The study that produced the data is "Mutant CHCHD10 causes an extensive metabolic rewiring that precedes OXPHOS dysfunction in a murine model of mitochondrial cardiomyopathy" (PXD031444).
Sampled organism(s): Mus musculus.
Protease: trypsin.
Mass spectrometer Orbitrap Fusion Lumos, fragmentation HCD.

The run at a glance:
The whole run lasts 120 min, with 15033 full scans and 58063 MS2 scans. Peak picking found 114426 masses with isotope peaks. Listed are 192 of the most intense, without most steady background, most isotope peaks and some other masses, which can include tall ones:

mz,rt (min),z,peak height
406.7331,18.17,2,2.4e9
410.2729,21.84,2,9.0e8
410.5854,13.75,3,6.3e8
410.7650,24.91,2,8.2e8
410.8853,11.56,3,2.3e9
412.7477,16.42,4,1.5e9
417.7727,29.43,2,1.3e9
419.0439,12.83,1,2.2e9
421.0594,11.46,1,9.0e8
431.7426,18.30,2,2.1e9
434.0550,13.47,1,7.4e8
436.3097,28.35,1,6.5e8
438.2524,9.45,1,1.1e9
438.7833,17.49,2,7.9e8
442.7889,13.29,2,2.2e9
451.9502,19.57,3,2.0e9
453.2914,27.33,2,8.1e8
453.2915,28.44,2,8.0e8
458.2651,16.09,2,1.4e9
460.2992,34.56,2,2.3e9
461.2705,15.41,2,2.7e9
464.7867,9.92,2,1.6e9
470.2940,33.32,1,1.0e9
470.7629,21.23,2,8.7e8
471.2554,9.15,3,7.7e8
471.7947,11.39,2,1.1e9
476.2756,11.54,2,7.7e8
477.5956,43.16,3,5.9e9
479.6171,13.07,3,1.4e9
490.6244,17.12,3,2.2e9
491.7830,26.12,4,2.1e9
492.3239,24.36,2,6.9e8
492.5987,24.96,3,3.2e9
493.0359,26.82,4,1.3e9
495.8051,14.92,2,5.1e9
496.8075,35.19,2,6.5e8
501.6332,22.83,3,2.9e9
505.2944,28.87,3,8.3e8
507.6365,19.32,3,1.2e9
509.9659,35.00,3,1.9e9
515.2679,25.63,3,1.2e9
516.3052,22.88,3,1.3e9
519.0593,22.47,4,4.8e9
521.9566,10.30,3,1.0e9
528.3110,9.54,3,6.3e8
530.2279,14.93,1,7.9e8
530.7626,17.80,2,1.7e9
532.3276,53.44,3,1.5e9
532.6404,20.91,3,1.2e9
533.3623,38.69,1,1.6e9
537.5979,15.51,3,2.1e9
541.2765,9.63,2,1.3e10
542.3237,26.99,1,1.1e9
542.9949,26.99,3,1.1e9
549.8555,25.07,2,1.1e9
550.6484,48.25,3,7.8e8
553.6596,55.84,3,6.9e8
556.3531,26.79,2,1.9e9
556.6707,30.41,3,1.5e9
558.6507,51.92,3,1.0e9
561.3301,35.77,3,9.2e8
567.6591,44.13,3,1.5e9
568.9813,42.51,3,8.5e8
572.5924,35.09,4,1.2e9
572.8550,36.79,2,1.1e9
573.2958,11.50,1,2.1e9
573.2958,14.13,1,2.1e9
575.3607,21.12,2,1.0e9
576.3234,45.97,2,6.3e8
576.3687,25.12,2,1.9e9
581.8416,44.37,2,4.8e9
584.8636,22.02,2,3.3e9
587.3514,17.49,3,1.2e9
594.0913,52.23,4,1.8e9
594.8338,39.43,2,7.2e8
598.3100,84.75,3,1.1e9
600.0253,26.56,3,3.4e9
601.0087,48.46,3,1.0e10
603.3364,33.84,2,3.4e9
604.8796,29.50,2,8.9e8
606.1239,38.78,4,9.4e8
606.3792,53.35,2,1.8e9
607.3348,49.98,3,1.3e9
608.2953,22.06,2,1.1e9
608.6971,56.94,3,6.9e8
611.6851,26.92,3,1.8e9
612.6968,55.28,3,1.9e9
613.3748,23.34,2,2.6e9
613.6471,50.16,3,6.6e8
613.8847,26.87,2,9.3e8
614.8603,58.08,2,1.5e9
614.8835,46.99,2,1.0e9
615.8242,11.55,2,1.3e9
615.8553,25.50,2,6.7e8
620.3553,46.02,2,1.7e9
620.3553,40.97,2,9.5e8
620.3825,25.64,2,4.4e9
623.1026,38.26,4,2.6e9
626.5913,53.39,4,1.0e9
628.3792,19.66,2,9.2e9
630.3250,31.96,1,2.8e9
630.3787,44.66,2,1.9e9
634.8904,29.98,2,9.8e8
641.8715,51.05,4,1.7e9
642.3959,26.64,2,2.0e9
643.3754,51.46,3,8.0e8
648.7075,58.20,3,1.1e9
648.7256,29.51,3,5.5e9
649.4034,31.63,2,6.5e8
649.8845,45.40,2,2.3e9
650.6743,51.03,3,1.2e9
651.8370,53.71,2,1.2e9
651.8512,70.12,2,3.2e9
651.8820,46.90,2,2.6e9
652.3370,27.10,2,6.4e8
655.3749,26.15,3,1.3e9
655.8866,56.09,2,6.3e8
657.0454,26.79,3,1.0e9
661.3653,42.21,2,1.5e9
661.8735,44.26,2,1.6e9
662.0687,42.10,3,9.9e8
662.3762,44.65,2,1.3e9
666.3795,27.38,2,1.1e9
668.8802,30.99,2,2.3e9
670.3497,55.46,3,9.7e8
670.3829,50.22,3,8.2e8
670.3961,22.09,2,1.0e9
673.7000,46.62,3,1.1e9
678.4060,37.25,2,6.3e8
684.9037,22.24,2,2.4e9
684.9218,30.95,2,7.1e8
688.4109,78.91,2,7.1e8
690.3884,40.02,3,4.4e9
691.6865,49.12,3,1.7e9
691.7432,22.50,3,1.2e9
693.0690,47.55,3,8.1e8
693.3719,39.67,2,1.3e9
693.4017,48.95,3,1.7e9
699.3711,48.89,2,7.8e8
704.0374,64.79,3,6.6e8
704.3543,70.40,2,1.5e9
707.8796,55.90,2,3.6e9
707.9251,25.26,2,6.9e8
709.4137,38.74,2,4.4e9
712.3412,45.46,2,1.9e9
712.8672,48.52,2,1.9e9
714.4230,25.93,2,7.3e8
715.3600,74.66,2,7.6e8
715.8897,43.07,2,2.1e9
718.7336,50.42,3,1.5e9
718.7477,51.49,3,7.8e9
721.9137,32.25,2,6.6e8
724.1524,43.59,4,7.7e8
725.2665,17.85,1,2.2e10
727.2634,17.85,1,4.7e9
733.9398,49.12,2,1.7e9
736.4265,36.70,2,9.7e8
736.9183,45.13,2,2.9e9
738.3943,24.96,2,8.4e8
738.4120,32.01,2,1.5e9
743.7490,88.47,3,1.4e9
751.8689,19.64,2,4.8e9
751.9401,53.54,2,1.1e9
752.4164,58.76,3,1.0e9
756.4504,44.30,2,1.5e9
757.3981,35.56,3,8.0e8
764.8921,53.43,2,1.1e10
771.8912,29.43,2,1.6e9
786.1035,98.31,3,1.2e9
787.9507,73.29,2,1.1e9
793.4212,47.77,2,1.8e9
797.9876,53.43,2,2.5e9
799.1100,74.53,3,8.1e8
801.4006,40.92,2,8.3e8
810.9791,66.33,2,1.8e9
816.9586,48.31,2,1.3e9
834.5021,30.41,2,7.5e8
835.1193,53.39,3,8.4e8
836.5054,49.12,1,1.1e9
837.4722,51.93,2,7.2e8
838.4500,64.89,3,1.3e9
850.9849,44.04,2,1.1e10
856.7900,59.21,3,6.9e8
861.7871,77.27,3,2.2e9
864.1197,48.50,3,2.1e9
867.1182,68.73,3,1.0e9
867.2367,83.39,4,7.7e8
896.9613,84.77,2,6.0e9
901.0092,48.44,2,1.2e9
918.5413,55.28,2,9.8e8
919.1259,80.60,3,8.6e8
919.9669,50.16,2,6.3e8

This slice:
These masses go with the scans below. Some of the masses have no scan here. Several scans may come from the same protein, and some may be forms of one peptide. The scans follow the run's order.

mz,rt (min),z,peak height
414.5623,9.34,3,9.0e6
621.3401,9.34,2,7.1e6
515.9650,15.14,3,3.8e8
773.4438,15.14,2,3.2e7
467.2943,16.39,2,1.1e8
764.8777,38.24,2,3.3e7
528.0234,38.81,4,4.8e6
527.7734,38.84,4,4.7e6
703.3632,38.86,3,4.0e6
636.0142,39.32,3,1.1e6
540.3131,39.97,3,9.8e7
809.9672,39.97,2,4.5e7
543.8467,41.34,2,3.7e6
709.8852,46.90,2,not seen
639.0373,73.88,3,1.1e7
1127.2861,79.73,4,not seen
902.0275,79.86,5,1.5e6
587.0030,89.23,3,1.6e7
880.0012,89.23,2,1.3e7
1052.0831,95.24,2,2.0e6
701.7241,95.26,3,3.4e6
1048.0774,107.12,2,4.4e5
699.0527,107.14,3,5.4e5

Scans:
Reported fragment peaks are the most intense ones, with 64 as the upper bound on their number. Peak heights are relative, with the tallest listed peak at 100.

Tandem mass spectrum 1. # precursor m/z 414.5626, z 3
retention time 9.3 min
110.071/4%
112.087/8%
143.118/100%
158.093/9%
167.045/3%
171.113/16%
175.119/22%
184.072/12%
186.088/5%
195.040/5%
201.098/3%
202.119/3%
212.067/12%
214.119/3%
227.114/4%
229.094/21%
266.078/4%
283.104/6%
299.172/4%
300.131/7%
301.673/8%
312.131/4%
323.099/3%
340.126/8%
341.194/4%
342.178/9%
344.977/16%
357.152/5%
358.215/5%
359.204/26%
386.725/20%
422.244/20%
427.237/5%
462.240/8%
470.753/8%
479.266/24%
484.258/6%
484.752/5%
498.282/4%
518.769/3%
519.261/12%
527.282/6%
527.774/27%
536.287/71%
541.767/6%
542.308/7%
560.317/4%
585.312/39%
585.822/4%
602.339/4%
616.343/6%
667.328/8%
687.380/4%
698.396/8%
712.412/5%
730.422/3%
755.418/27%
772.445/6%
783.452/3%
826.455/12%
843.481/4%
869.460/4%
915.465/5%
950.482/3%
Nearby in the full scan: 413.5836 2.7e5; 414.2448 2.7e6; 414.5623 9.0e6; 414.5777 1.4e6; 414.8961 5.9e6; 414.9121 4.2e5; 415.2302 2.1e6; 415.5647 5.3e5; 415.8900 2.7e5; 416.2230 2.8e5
Assignments: 112.087 (imm. R-NH3), 143.118 (a2), 158.093 (y1-NH3), 171.113 (b2), 175.119 (y1), 186.088 (int NA), 201.098 (int NN-CO), 214.119 (int VN), 229.094 (int NN), 300.131 (int NNA), 301.673 (y5^2+), 341.194 (y3-H2O), 342.178 (y3-NH3), 357.152 (int NNAG), 358.215 (y6^2+), 359.204 (y3), 386.725 (y7^2+), 422.244 (y8^2+), 470.753 (y9-NH3^2+), 479.266 (y9^2+), 498.282 (y4-NH3), 527.282 (y10-H2O^2+), 527.774 (y10-NH3^2+), 536.287 (y10^2+), 585.312 (y5-NH3), 585.822 (y11^2+), 602.339 (y5), 698.396 (y6-NH3), 755.418 (y7-NH3), 772.445 (y7), 826.455 (y8-NH3), 843.481 (y8)
Call: AVNNAGISRPSR
Est. probability: 99%

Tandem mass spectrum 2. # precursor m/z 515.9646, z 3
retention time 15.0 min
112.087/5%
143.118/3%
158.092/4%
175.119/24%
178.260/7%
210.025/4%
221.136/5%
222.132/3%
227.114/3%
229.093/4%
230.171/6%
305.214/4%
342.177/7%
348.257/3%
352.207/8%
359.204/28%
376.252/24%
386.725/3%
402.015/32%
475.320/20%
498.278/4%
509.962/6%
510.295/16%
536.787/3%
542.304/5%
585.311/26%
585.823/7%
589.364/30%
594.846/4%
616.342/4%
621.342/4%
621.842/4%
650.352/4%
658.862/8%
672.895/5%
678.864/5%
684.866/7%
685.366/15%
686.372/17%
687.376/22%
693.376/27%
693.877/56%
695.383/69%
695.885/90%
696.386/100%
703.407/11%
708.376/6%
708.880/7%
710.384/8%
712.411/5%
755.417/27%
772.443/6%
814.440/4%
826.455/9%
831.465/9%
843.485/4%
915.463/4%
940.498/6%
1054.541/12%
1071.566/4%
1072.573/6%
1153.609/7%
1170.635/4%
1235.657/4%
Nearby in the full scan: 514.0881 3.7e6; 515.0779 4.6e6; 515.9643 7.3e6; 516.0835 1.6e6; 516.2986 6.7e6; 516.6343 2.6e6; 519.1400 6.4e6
Compared with scan 1, the neutral mass is about 304.21 Da heavier. Recurring here: that scan's y1, y3, y7, y7^2+, y8 and y11^2+. Moved by the same mass: scan 1's b2 to 475.320.
Assignments: 112.087 (imm. R-NH3), 158.092 (y1-NH3), 175.119 (y1), 305.214 (cleaved tag), 342.177 (y3-NH3), 348.257 (a1), 359.204 (y3), 376.252 (b1), 386.725 (y7^2+), 475.320 (b2), 498.278 (y4-NH3), 509.962 (prec-H2O^3+), 510.295 (prec-NH3^3+), 585.311 (y5-NH3), 585.823 (y11^2+), 589.364 (b3), 703.407 (b4), 755.417 (y7-NH3), 772.443 (y7), 814.440 (b6-NH3), 826.455 (y8-NH3), 831.465 (b6), 843.485 (y8), 940.498 (y9-NH3), 1054.541 (y10-NH3), 1071.566 (y10), 1153.609 (y11-NH3), 1170.635 (y11)
Call: [TMTpro]-AVNNAGISRPSR
Est. probability: 99%

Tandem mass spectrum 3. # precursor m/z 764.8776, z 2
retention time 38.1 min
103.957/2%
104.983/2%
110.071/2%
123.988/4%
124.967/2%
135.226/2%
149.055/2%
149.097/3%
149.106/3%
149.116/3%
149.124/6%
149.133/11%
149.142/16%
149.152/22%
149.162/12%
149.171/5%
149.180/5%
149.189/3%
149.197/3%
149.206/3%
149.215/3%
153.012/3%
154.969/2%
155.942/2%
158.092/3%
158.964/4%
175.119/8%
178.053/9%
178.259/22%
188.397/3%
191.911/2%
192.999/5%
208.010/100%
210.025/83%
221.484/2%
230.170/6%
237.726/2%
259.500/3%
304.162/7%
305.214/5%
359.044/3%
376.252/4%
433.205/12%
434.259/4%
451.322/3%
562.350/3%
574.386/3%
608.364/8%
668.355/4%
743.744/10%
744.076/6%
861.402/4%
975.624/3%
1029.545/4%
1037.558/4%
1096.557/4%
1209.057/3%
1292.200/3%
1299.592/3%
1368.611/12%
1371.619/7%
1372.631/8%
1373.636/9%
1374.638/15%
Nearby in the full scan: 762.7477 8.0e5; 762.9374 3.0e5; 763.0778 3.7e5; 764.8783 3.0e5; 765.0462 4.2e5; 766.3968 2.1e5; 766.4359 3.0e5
Assignments: 158.092 (y1-NH3), 175.119 (y1), 304.162 (y2), 305.214 (cleaved tag), 376.252 (b1), 433.205 (y3), 668.355 (b3), 861.402 (y7), 1096.557 (b7)
Call: [TMTpro]-AYEEIADEER
Est. probability: 90%

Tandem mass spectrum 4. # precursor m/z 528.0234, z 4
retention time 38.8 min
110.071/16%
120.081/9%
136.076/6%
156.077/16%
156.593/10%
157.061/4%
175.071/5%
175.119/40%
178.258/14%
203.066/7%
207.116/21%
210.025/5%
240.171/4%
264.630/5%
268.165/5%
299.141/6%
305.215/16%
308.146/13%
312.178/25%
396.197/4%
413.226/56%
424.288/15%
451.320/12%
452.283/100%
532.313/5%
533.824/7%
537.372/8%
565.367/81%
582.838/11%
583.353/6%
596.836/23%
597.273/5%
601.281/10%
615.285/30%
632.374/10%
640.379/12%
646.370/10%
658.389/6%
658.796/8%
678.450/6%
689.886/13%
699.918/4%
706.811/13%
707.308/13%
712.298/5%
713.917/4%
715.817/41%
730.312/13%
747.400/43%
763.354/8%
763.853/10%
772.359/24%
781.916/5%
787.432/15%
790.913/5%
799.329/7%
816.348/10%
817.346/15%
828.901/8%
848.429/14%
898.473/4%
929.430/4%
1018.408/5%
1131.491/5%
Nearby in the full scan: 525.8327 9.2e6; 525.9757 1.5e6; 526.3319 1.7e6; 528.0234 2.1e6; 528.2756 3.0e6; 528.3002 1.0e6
Assignments: 110.071 (imm. H), 120.081 (imm. F), 156.593 (y2^2+), 175.071 (int SD-CO), 175.119 (y1), 203.066 (int SD), 207.116 (y3^2+), 264.630 (y4^2+), 299.141 (y5-H2O^2+), 305.215 (cleaved tag), 308.146 (y5^2+), 312.178 (y2), 396.197 (y3-NH3), 413.226 (y3), 424.288 (a1), 452.283 (b1), 532.313 (b6^2+), 537.372 (a2), 565.367 (b2), 596.836 (b7^2+), 597.273 (y5-H2O), 601.281 (y10^2+), 615.285 (y5), 646.370 (b8^2+), 658.796 (y11^2+), 678.450 (b3), 689.886 (b9^2+), 706.811 (y12-H2O^2+), 707.308 (y12-NH3^2+), 712.298 (y6-H2O), 715.817 (y12^2+), 730.312 (y6), 747.400 (b10^2+), 763.354 (y13-H2O^2+), 763.853 (y13-H2O^2+ iso1), 772.359 (y13^2+), 781.916 (b11-H2O^2+), 790.913 (b11^2+), 799.329 (y7-H2O), 817.346 (y7), 828.901 (y14^2+), 848.429 (b12^2+)
Call: [TMTpro]-FIINDREVSDSDTHR via the M+1 peak
Est. probability: 99%

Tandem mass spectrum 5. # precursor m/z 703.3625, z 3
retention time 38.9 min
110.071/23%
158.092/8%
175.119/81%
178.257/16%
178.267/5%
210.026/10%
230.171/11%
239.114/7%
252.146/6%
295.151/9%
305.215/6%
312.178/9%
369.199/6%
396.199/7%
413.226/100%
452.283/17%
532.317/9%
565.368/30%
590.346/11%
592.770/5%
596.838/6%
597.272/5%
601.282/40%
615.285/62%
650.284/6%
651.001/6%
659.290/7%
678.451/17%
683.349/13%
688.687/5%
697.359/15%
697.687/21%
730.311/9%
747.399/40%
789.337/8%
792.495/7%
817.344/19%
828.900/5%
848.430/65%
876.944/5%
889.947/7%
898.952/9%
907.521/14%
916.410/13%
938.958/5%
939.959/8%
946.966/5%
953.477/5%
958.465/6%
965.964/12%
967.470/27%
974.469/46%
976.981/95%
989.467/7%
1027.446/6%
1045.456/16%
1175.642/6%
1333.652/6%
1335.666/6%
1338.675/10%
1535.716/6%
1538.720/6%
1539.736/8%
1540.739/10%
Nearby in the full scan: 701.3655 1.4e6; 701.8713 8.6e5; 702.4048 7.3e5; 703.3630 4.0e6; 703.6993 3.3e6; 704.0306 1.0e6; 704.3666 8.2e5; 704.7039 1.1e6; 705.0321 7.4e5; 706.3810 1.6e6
Assignments: 110.071 (imm. H), 158.092 (y1-NH3), 175.119 (y1), 239.114 (int TH), 295.151 (y2-NH3), 305.215 (cleaved tag), 312.178 (y2), 396.199 (y3-NH3), 413.226 (y3), 452.283 (b1), 532.317 (b6^2+), 565.368 (b2), 592.770 (y10-NH3^2+), 596.838 (b7^2+), 597.272 (y5-H2O), 601.282 (y10^2+), 615.285 (y5), 650.284 (y11-NH3^2+), 678.451 (b3), 697.359 (prec-H2O^3+), 697.687 (prec-NH3^3+), 730.311 (y6), 747.399 (b10^2+), 792.495 (b4), 817.344 (y7), 828.900 (y14^2+), 848.430 (b12^2+), 889.947 (b13-H2O^2+), 898.952 (b13^2+), 907.521 (b5), 916.410 (y8), 1027.446 (y9-H2O), 1045.456 (y9), 1175.642 (b7-NH3)
Call: [TMTpro]-FIINDREVSDSDTHR
Est. probability: 99%

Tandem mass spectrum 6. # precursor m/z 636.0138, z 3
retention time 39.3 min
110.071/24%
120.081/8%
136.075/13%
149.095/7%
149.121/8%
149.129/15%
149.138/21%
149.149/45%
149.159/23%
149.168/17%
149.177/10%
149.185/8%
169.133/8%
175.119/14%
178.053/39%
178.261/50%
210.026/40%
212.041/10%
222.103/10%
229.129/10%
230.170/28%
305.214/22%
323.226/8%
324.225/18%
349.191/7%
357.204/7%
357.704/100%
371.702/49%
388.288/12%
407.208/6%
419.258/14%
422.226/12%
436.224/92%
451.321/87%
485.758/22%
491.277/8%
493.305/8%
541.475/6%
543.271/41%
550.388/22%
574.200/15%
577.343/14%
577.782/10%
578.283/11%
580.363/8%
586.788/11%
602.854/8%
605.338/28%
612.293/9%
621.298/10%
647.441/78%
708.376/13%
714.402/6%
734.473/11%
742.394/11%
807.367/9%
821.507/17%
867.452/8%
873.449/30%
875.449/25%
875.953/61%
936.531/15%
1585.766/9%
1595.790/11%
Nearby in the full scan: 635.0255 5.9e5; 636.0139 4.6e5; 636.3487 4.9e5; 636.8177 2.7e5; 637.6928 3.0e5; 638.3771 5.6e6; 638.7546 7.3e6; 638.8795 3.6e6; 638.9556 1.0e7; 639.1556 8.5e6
Assignments: 110.071 (imm. H), 305.214 (cleaved tag), 324.225 (y3^2+), 371.702 (b3^2+), 419.258 (b1), 436.224 (b4^2+), 451.321 (y1), 485.758 (b5^2+), 543.271 (b6^2+), 550.388 (y2), 577.343 (a2), 577.782 (b7-H2O^2+), 578.283 (b7-H2O^2+ iso1), 586.788 (b7^2+), 605.338 (b2), 621.298 (b8-H2O^2+), 647.441 (y3), 714.402 (a3), 734.473 (y4), 742.394 (b3), 821.507 (y5), 936.531 (y6)
Call: [TMTpro]-NWHEVN[Deamidated]SSPVK[TMTpro]
Est. probability: 99%

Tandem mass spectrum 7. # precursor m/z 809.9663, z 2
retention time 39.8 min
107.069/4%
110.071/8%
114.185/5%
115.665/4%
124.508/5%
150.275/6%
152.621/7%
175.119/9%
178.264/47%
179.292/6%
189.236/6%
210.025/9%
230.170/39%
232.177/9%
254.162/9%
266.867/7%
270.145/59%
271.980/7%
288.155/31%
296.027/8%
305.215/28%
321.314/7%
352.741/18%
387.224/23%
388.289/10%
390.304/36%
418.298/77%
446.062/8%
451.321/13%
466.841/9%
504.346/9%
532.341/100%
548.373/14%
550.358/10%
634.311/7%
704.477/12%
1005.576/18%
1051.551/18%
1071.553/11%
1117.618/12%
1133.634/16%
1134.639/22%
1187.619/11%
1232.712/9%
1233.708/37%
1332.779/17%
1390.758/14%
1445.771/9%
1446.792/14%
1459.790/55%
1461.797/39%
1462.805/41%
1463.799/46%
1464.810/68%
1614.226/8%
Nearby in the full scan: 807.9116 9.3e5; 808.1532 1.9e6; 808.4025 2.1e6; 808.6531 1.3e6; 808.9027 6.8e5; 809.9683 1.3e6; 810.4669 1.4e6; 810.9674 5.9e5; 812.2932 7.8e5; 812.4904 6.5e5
Assignments: 270.145 (b3-H2O), 288.155 (b3), 305.215 (cleaved tag), 387.224 (b4), 451.321 (y1), 548.373 (y2), 704.477 (y3), 1005.576 (y5), 1071.553 (b9), 1133.634 (y6), 1134.639 (y6 iso1), 1232.712 (y7)
Call: TSVVVQWDRPK[TMTpro]
Est. probability: 99%

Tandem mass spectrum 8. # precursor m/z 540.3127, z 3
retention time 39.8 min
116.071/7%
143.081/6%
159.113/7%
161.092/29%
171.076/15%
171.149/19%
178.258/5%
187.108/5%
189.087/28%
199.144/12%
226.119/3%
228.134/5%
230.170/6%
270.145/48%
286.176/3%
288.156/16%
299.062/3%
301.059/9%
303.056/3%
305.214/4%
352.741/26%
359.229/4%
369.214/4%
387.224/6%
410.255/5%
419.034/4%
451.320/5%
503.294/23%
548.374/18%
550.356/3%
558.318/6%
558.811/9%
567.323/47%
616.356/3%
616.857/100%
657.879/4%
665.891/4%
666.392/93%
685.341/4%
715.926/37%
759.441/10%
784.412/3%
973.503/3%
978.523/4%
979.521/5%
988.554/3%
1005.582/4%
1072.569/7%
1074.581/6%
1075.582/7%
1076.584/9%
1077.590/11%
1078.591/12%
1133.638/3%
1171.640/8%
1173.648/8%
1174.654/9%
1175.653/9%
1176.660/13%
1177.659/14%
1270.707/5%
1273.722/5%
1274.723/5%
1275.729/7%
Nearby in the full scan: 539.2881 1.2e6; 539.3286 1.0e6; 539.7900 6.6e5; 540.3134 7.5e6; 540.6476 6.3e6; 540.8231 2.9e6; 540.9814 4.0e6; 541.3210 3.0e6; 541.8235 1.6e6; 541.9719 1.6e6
Same neutral mass as scan 7, in a different charge state and at about the same time. Shared peaks include scan 7's b3, b4, y1, y2, y5 and y6.
Assignments: 159.113 (int SV-CO), 161.092 (a2), 171.076 (b2-H2O), 171.149 (int VV-CO), 187.108 (int SV), 189.087 (b2), 199.144 (int VV), 228.134 (int VQ), 270.145 (b3-H2O), 286.176 (int SVV), 288.156 (b3), 305.214 (cleaved tag), 352.741 (y3^2+), 359.229 (a4), 369.214 (b4-H2O), 387.224 (b4), 410.255 (y4^2+), 451.320 (y1), 503.294 (y5^2+), 548.374 (y2), 558.318 (y6-H2O^2+), 558.811 (y6-NH3^2+), 567.323 (y6^2+), 616.857 (y7^2+), 657.879 (y8-NH3^2+), 666.392 (y8^2+), 715.926 (y9^2+), 759.441 (y10^2+), 988.554 (y5-NH3), 1005.582 (y5), 1133.638 (y6)
Call: TSVVVQWDRPK[TMTpro]
Est. probability: 99%

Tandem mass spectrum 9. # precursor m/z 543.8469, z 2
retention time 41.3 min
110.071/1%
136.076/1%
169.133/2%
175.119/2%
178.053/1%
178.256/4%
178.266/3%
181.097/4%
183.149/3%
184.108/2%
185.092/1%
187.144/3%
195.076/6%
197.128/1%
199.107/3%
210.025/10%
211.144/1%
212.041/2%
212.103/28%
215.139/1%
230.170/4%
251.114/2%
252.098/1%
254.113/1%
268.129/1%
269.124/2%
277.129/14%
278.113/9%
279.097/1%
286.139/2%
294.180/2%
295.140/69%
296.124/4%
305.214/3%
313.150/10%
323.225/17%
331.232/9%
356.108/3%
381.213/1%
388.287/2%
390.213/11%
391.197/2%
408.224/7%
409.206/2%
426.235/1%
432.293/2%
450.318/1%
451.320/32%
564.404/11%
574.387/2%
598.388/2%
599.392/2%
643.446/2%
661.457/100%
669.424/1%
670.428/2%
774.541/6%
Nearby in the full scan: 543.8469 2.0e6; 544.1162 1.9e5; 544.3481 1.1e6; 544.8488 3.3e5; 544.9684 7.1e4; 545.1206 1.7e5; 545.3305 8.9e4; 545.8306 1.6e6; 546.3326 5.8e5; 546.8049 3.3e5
Assignments: 181.097 (int PT-H2O), 183.149 (int IP-CO), 184.108 (a2), 187.144 (int TI-CO), 195.076 (b2-NH3), 197.128 (int TI-H2O), 199.107 (int PT), 211.144 (int IP), 212.103 (b2), 215.139 (int TI), 295.140 (b3-H2O), 296.124 (b3-NH3), 305.214 (cleaved tag), 313.150 (b3), 408.224 (b4-H2O), 409.206 (b4-NH3), 426.235 (b4), 451.320 (y1), 564.404 (y2), 643.446 (y3-H2O), 661.457 (y3), 774.541 (y4)
Call: NPTIPLK[TMTpro]
Est. probability: 98%

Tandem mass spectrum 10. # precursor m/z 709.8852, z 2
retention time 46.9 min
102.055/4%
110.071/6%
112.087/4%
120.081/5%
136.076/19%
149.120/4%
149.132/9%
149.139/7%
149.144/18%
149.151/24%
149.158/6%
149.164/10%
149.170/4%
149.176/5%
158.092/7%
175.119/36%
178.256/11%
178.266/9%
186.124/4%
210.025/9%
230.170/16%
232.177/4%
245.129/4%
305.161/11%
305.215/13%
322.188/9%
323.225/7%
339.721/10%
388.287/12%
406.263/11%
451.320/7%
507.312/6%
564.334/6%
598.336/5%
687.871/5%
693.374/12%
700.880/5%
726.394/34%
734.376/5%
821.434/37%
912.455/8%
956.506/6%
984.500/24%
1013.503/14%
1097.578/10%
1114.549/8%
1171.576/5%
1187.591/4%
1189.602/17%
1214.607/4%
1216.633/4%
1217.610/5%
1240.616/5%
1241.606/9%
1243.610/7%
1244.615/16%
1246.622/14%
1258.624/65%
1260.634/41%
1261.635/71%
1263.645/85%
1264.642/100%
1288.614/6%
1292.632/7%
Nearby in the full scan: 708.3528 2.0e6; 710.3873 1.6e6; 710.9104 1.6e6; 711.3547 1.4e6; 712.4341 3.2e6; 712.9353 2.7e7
Assignments: 102.055 (imm. E), 112.087 (imm. R-NH3), 120.081 (imm. F), 136.076 (imm. Y), 158.092 (y1-NH3), 175.119 (y1), 305.161 (y2-NH3), 305.215 (cleaved tag), 322.188 (y2), 406.263 (b1), 507.312 (b2), 564.334 (b3), 598.336 (y4), 693.374 (b4), 700.880 (prec-H2O^2+), 726.394 (y5), 821.434 (b5), 912.455 (y7), 956.506 (a6), 984.500 (b6), 1013.503 (y8), 1097.578 (b7)
Call: [TMTpro]-TTGEQYIFR
Est. probability: 99%

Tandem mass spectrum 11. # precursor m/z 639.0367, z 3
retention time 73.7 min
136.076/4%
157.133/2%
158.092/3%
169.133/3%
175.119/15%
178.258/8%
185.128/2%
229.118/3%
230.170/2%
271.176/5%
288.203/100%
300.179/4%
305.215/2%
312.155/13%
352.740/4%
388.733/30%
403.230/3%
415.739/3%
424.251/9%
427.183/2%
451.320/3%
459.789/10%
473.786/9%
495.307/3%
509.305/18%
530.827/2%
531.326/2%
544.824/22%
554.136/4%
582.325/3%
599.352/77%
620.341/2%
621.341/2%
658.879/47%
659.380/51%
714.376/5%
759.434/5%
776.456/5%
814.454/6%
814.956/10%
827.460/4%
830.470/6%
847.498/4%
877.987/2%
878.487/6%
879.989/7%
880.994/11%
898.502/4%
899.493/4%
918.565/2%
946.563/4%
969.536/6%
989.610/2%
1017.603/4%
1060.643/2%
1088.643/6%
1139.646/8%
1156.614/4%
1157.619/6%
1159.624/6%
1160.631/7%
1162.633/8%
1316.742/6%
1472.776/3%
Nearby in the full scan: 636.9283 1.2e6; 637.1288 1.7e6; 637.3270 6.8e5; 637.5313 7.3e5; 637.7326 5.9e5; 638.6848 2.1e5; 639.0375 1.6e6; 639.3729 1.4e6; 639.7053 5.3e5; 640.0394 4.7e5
Assignments: 157.133 (int AL-CO), 158.092 (y1-NH3), 175.119 (y1), 185.128 (int AL), 229.118 (int LD), 271.176 (y2-NH3), 288.203 (y2), 300.179 (y5^2+), 305.215 (cleaved tag), 312.155 (int DPV), 388.733 (b4^2+), 403.230 (y3), 415.739 (b5-NH3^2+), 424.251 (b5^2+), 427.183 (int DPVD), 473.786 (b6^2+), 509.305 (b7^2+), 544.824 (b8^2+), 582.325 (y5-NH3), 599.352 (y5), 658.879 (b10^2+), 659.380 (b10^2+ iso1), 714.376 (y6), 759.434 (b4-NH3), 776.456 (b4), 814.454 (b13^2+), 814.956 (b13^2+ iso1), 827.460 (y7), 830.470 (b5-NH3), 847.498 (b5), 898.502 (y8), 918.565 (a6), 946.563 (b6), 969.536 (y9), 989.610 (a7), 1017.603 (b7), 1060.643 (a8), 1088.643 (b8), 1139.646 (y11), 1316.742 (b10)
Call: [TMTpro]-RISDAVAALDPVDLR
Est. probability: 99%

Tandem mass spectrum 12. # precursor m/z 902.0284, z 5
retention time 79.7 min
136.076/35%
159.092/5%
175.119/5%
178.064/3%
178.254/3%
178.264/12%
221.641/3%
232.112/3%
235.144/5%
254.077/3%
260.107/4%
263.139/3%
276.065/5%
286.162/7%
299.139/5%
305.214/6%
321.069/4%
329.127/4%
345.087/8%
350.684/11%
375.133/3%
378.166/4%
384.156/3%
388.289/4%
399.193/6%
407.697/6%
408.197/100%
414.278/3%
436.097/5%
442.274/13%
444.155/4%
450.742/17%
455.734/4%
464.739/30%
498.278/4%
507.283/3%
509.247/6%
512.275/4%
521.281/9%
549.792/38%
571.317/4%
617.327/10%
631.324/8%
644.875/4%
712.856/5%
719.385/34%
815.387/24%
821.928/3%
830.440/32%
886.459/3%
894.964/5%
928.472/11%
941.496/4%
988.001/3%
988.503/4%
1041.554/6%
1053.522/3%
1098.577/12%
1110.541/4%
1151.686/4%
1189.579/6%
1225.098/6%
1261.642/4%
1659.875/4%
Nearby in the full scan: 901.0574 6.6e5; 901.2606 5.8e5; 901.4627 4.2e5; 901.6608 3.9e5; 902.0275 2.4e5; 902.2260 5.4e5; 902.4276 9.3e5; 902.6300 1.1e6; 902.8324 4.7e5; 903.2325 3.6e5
Assignments: 136.076 (imm. Y), 159.092 (imm. W), 175.119 (y1), 221.641 (b1^2+), 232.112 (int C[Carbamidomethyl]V-CO), 235.144 (int YV-CO), 260.107 (int C[Carbamidomethyl]V), 263.139 (int YV), 276.065 (int DC[Carbamidomethyl]), 286.162 (b2^2+), 305.214 (cleaved tag), 321.069 (int C[Carbamidomethyl]C[Carbamidomethyl]), 350.684 (b3^2+), 375.133 (int VDC[Carbamidomethyl]), 378.166 (int YVD), 384.156 (int GYY), 399.193 (b4-H2O^2+), 408.197 (b4^2+), 414.278 (a1), 436.097 (int DC[Carbamidomethyl]C[Carbamidomethyl]), 442.274 (b1), 455.734 (b5-H2O^2+), 464.739 (b5^2+), 509.247 (y4), 512.275 (b6-H2O^2+), 521.281 (b6^2+), 549.792 (b7^2+), 571.317 (b2), 631.324 (b8^2+), 644.875 (y8^2+), 712.856 (b9^2+), 719.385 (y6), 815.387 (b4), 821.928 (y11-NH3^2+), 830.440 (y11^2+), 894.964 (y12^2+), 928.472 (b5), 941.496 (int PC[Carbamidomethyl]NHK[TMTpro]), 988.001 (y13^2+), 988.503 (y13^2+ iso1), 1041.554 (b6), 1053.522 (y14^2+), 1098.577 (b7), 1110.541 (y15^2+), 1151.686 (y7), 1189.579 (y17^2+), 1225.098 (y18^2+), 1261.642 (b8), 1659.875 (y11)
Call: [TMTpro]-HEEDLLGYYVDC[Carbamidomethyl]C[Carbamidomethyl]VAGTNMWEPC[Carbamidomethyl]NHK[TMTpro]PIGYNR
Est. probability: 99%

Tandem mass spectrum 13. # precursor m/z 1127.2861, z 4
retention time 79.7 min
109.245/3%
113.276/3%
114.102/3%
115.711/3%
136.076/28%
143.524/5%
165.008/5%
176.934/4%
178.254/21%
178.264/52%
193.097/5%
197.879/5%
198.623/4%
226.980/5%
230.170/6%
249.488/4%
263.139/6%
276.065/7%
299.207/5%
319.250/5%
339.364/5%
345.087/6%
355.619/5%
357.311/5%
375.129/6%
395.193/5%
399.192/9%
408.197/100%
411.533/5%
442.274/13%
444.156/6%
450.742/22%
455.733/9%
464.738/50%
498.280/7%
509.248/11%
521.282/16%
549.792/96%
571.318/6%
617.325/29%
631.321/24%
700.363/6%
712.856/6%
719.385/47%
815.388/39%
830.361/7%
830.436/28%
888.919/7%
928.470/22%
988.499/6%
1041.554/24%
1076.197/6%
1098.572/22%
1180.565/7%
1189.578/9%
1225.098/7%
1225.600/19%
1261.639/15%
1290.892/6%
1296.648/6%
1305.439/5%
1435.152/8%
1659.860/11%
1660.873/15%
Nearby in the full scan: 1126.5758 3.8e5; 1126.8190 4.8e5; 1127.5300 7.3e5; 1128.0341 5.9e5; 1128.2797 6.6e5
Same neutral mass as scan 12, at another charge and at about the same time. The peaks in common include scan 12's b8^2+, b9^2+, y4, y6, y11, y11^2+, y17^2+ and y18^2+.
Assignments: 136.076 (imm. Y), 263.139 (int YV), 276.065 (int DC[Carbamidomethyl]), 399.192 (b4-H2O^2+), 408.197 (b4^2+), 442.274 (b1), 455.733 (b5-H2O^2+), 464.738 (b5^2+), 509.248 (y4), 521.282 (b6^2+), 549.792 (b7^2+), 571.318 (b2), 631.321 (b8^2+), 700.363 (b3), 712.856 (b9^2+), 719.385 (y6), 815.388 (b4), 830.436 (y11^2+), 928.470 (b5), 1041.554 (b6), 1098.572 (b7), 1180.565 (y17-H2O^2+), 1189.578 (y17^2+), 1225.098 (y18^2+), 1225.600 (y18^2+ iso1), 1261.639 (b8), 1659.860 (y11), 1660.873 (y11 iso1)
Call: [TMTpro]-HEEDLLGYYVDC[Carbamidomethyl]C[Carbamidomethyl]VAGTNMWEPC[Carbamidomethyl]NHK[TMTpro]PIGYNR
Est. probability: 90%

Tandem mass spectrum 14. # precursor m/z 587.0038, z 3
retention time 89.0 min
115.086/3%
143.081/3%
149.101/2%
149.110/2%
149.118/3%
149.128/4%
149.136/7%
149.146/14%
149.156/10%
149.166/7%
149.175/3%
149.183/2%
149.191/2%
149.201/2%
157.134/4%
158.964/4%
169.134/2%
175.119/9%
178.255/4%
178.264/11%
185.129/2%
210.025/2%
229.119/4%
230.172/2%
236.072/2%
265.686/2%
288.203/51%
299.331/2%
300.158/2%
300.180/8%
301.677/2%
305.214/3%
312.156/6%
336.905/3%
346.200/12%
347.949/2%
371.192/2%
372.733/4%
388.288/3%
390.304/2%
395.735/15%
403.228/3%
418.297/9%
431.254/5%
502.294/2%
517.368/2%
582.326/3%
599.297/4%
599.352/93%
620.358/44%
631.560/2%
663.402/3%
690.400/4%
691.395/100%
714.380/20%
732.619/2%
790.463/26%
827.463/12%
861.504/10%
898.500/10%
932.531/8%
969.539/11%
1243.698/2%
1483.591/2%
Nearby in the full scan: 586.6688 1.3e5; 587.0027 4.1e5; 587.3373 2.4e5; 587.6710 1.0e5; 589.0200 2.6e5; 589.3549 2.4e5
Against scan 11, this peptide measures about 156.10 Da lighter. The peaks in common include that scan's y2, y3, y5, y5^2+, y6, y7, y8 and y9. Shifted by that mass: that scan's b4 to 620.358 (b3 here), b5 to 691.395 (b4 here), b6 to 790.463 (b5 here), b7 to 861.504 (b6 here), b8 to 932.531 (b7 here).
Assignments: 115.086 (int AA-CO), 143.081 (int AA), 157.134 (int AL-CO), 175.119 (y1), 185.129 (int AL), 229.119 (int LD), 288.203 (y2), 300.158 (int ALD), 300.180 (y5^2+), 305.214 (cleaved tag), 312.156 (int DPV), 371.192 (int AALD), 390.304 (a1), 403.228 (y3), 418.297 (b1), 502.294 (y4), 582.326 (y5-NH3), 599.352 (y5), 620.358 (b3), 663.402 (a4), 691.395 (b4), 714.380 (y6), 790.463 (b5), 827.463 (y7), 861.504 (b6), 898.500 (y8), 932.531 (b7), 969.539 (y9)
Call: [TMTpro]-ISDAVAALDPVDLR
Est. probability: 99%

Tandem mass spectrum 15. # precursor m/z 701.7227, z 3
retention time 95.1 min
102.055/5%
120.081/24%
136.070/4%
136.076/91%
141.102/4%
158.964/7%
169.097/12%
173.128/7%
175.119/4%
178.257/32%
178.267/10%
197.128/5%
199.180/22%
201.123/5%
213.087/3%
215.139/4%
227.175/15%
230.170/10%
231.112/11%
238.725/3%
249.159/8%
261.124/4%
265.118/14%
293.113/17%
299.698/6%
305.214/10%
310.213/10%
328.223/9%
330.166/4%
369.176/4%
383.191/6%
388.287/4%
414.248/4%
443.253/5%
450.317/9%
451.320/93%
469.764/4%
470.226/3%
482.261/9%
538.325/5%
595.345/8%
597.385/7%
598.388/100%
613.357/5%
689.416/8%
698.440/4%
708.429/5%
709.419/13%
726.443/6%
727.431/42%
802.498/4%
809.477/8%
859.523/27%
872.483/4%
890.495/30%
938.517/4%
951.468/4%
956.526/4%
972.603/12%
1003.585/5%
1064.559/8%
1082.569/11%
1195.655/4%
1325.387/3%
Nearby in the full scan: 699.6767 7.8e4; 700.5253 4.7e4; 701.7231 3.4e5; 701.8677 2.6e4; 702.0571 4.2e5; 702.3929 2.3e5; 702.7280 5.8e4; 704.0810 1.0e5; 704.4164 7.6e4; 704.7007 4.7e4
Assignments: 102.055 (imm. E), 120.081 (imm. F), 136.076 (imm. Y), 173.128 (int TV-CO), 197.128 (int LT-H2O), 199.180 (a2), 201.123 (int TV), 215.139 (int LT), 227.175 (b2), 265.118 (int YE-CO), 293.113 (int YE), 299.698 (y2^2+), 305.214 (cleaved tag), 310.213 (b3-H2O), 328.223 (b3), 330.166 (int TVE), 443.253 (int LTVE), 451.320 (y1), 538.325 (b5-H2O), 595.345 (b6-H2O), 598.388 (y2), 613.357 (b6), 698.440 (a7), 708.429 (b7-H2O), 709.419 (y3-H2O), 726.443 (b7), 727.431 (y3), 809.477 (b8-H2O), 872.483 (y4-H2O), 890.495 (y4), 938.517 (b9-H2O), 956.526 (b9), 1003.585 (y5), 1082.569 (b11-H2O), 1195.655 (b12-H2O)
Call: ILTVEGLTEGSLYEFK[TMTpro]
Est. probability: 99%

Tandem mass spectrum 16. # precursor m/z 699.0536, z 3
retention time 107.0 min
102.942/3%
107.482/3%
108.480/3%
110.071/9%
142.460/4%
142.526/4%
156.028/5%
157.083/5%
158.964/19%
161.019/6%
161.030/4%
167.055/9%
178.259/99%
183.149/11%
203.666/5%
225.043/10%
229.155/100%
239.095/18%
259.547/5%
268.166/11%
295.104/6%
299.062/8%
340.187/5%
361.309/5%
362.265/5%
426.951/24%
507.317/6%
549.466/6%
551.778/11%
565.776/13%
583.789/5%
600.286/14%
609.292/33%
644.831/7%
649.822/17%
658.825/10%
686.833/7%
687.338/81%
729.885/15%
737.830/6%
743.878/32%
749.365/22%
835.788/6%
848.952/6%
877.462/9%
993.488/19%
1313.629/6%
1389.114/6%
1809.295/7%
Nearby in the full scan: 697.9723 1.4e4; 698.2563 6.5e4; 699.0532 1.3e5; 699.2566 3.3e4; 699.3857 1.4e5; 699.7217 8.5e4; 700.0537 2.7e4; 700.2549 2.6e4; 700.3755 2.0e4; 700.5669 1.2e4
Assignments: 110.071 (imm. H), 229.155 (y2), 268.166 (int GLP), 565.776 (b7^2+), 600.286 (b8-H2O^2+), 609.292 (b8^2+), 649.822 (b9-H2O^2+), 658.825 (b9^2+), 687.338 (b10^2+), 743.878 (b11^2+), 749.365 (b4), 848.952 (b13^2+), 877.462 (b14^2+), 993.488 (b6)
Call: [TMTpro]-GEEEPFHSVGLPIGLPL
Est. probability: 99%

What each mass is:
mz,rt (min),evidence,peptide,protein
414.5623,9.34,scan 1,AVNNAGISRPSR,Myom2
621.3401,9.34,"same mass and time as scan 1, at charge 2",AVNNAGISRPSR,Myom2
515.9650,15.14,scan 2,[TMTpro]-AVNNAGISRPSR,Myom2
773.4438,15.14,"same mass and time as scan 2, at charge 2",[TMTpro]-AVNNAGISRPSR,Myom2
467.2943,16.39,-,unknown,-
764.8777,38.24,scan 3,[TMTpro]-AYEEIADEER,Myom2
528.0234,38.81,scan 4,[TMTpro]-FIINDREVSDSDTHR via the M+1 peak,Myom2
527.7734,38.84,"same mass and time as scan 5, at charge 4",[TMTpro]-FIINDREVSDSDTHR,Myom2
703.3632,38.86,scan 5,[TMTpro]-FIINDREVSDSDTHR,Myom2
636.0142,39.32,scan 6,[TMTpro]-NWHEVN[Deamidated]SSPVK[TMTpro],Myom2
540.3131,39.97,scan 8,TSVVVQWDRPK[TMTpro],Myom2
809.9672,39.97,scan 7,TSVVVQWDRPK[TMTpro],Myom2
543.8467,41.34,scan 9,NPTIPLK[TMTpro],Myom2
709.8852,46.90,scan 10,[TMTpro]-TTGEQYIFR,Myom2
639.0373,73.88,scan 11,[TMTpro]-RISDAVAALDPVDLR,Myom2
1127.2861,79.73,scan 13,[TMTpro]-HEEDLLGYYVDC[Carbamidomethyl]C[Carbamidomethyl]VAGTNMWEPC[Carbamidomethyl]NHK[TMTpro]PIGYNR,Myom2
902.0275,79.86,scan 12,[TMTpro]-HEEDLLGYYVDC[Carbamidomethyl]C[Carbamidomethyl]VAGTNMWEPC[Carbamidomethyl]NHK[TMTpro]PIGYNR,Myom2
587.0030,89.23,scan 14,[TMTpro]-ISDAVAALDPVDLR,Myom2
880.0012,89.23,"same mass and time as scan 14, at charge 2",[TMTpro]-ISDAVAALDPVDLR,Myom2
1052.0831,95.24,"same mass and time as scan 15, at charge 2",ILTVEGLTEGSLYEFK[TMTpro],Myom2
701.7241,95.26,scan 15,ILTVEGLTEGSLYEFK[TMTpro],Myom2
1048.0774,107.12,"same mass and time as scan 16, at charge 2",[TMTpro]-GEEEPFHSVGLPIGLPL,Myom2
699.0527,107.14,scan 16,[TMTpro]-GEEEPFHSVGLPIGLPL,Myom2

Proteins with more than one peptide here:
- Scans 1, 2, 3, 4, 5, 6, 7, 8, 9, 10, 11, 12, 13, 14, 15 and 16: 12 peptides of Myomesin 2 (Myom2, Q14BI5). These scans cover residues 251-267, 459-484, 626-668, 675-683, 756-766, 769-784, 946-955, 1013-1019 and 1049-1063 of its 1463 residues.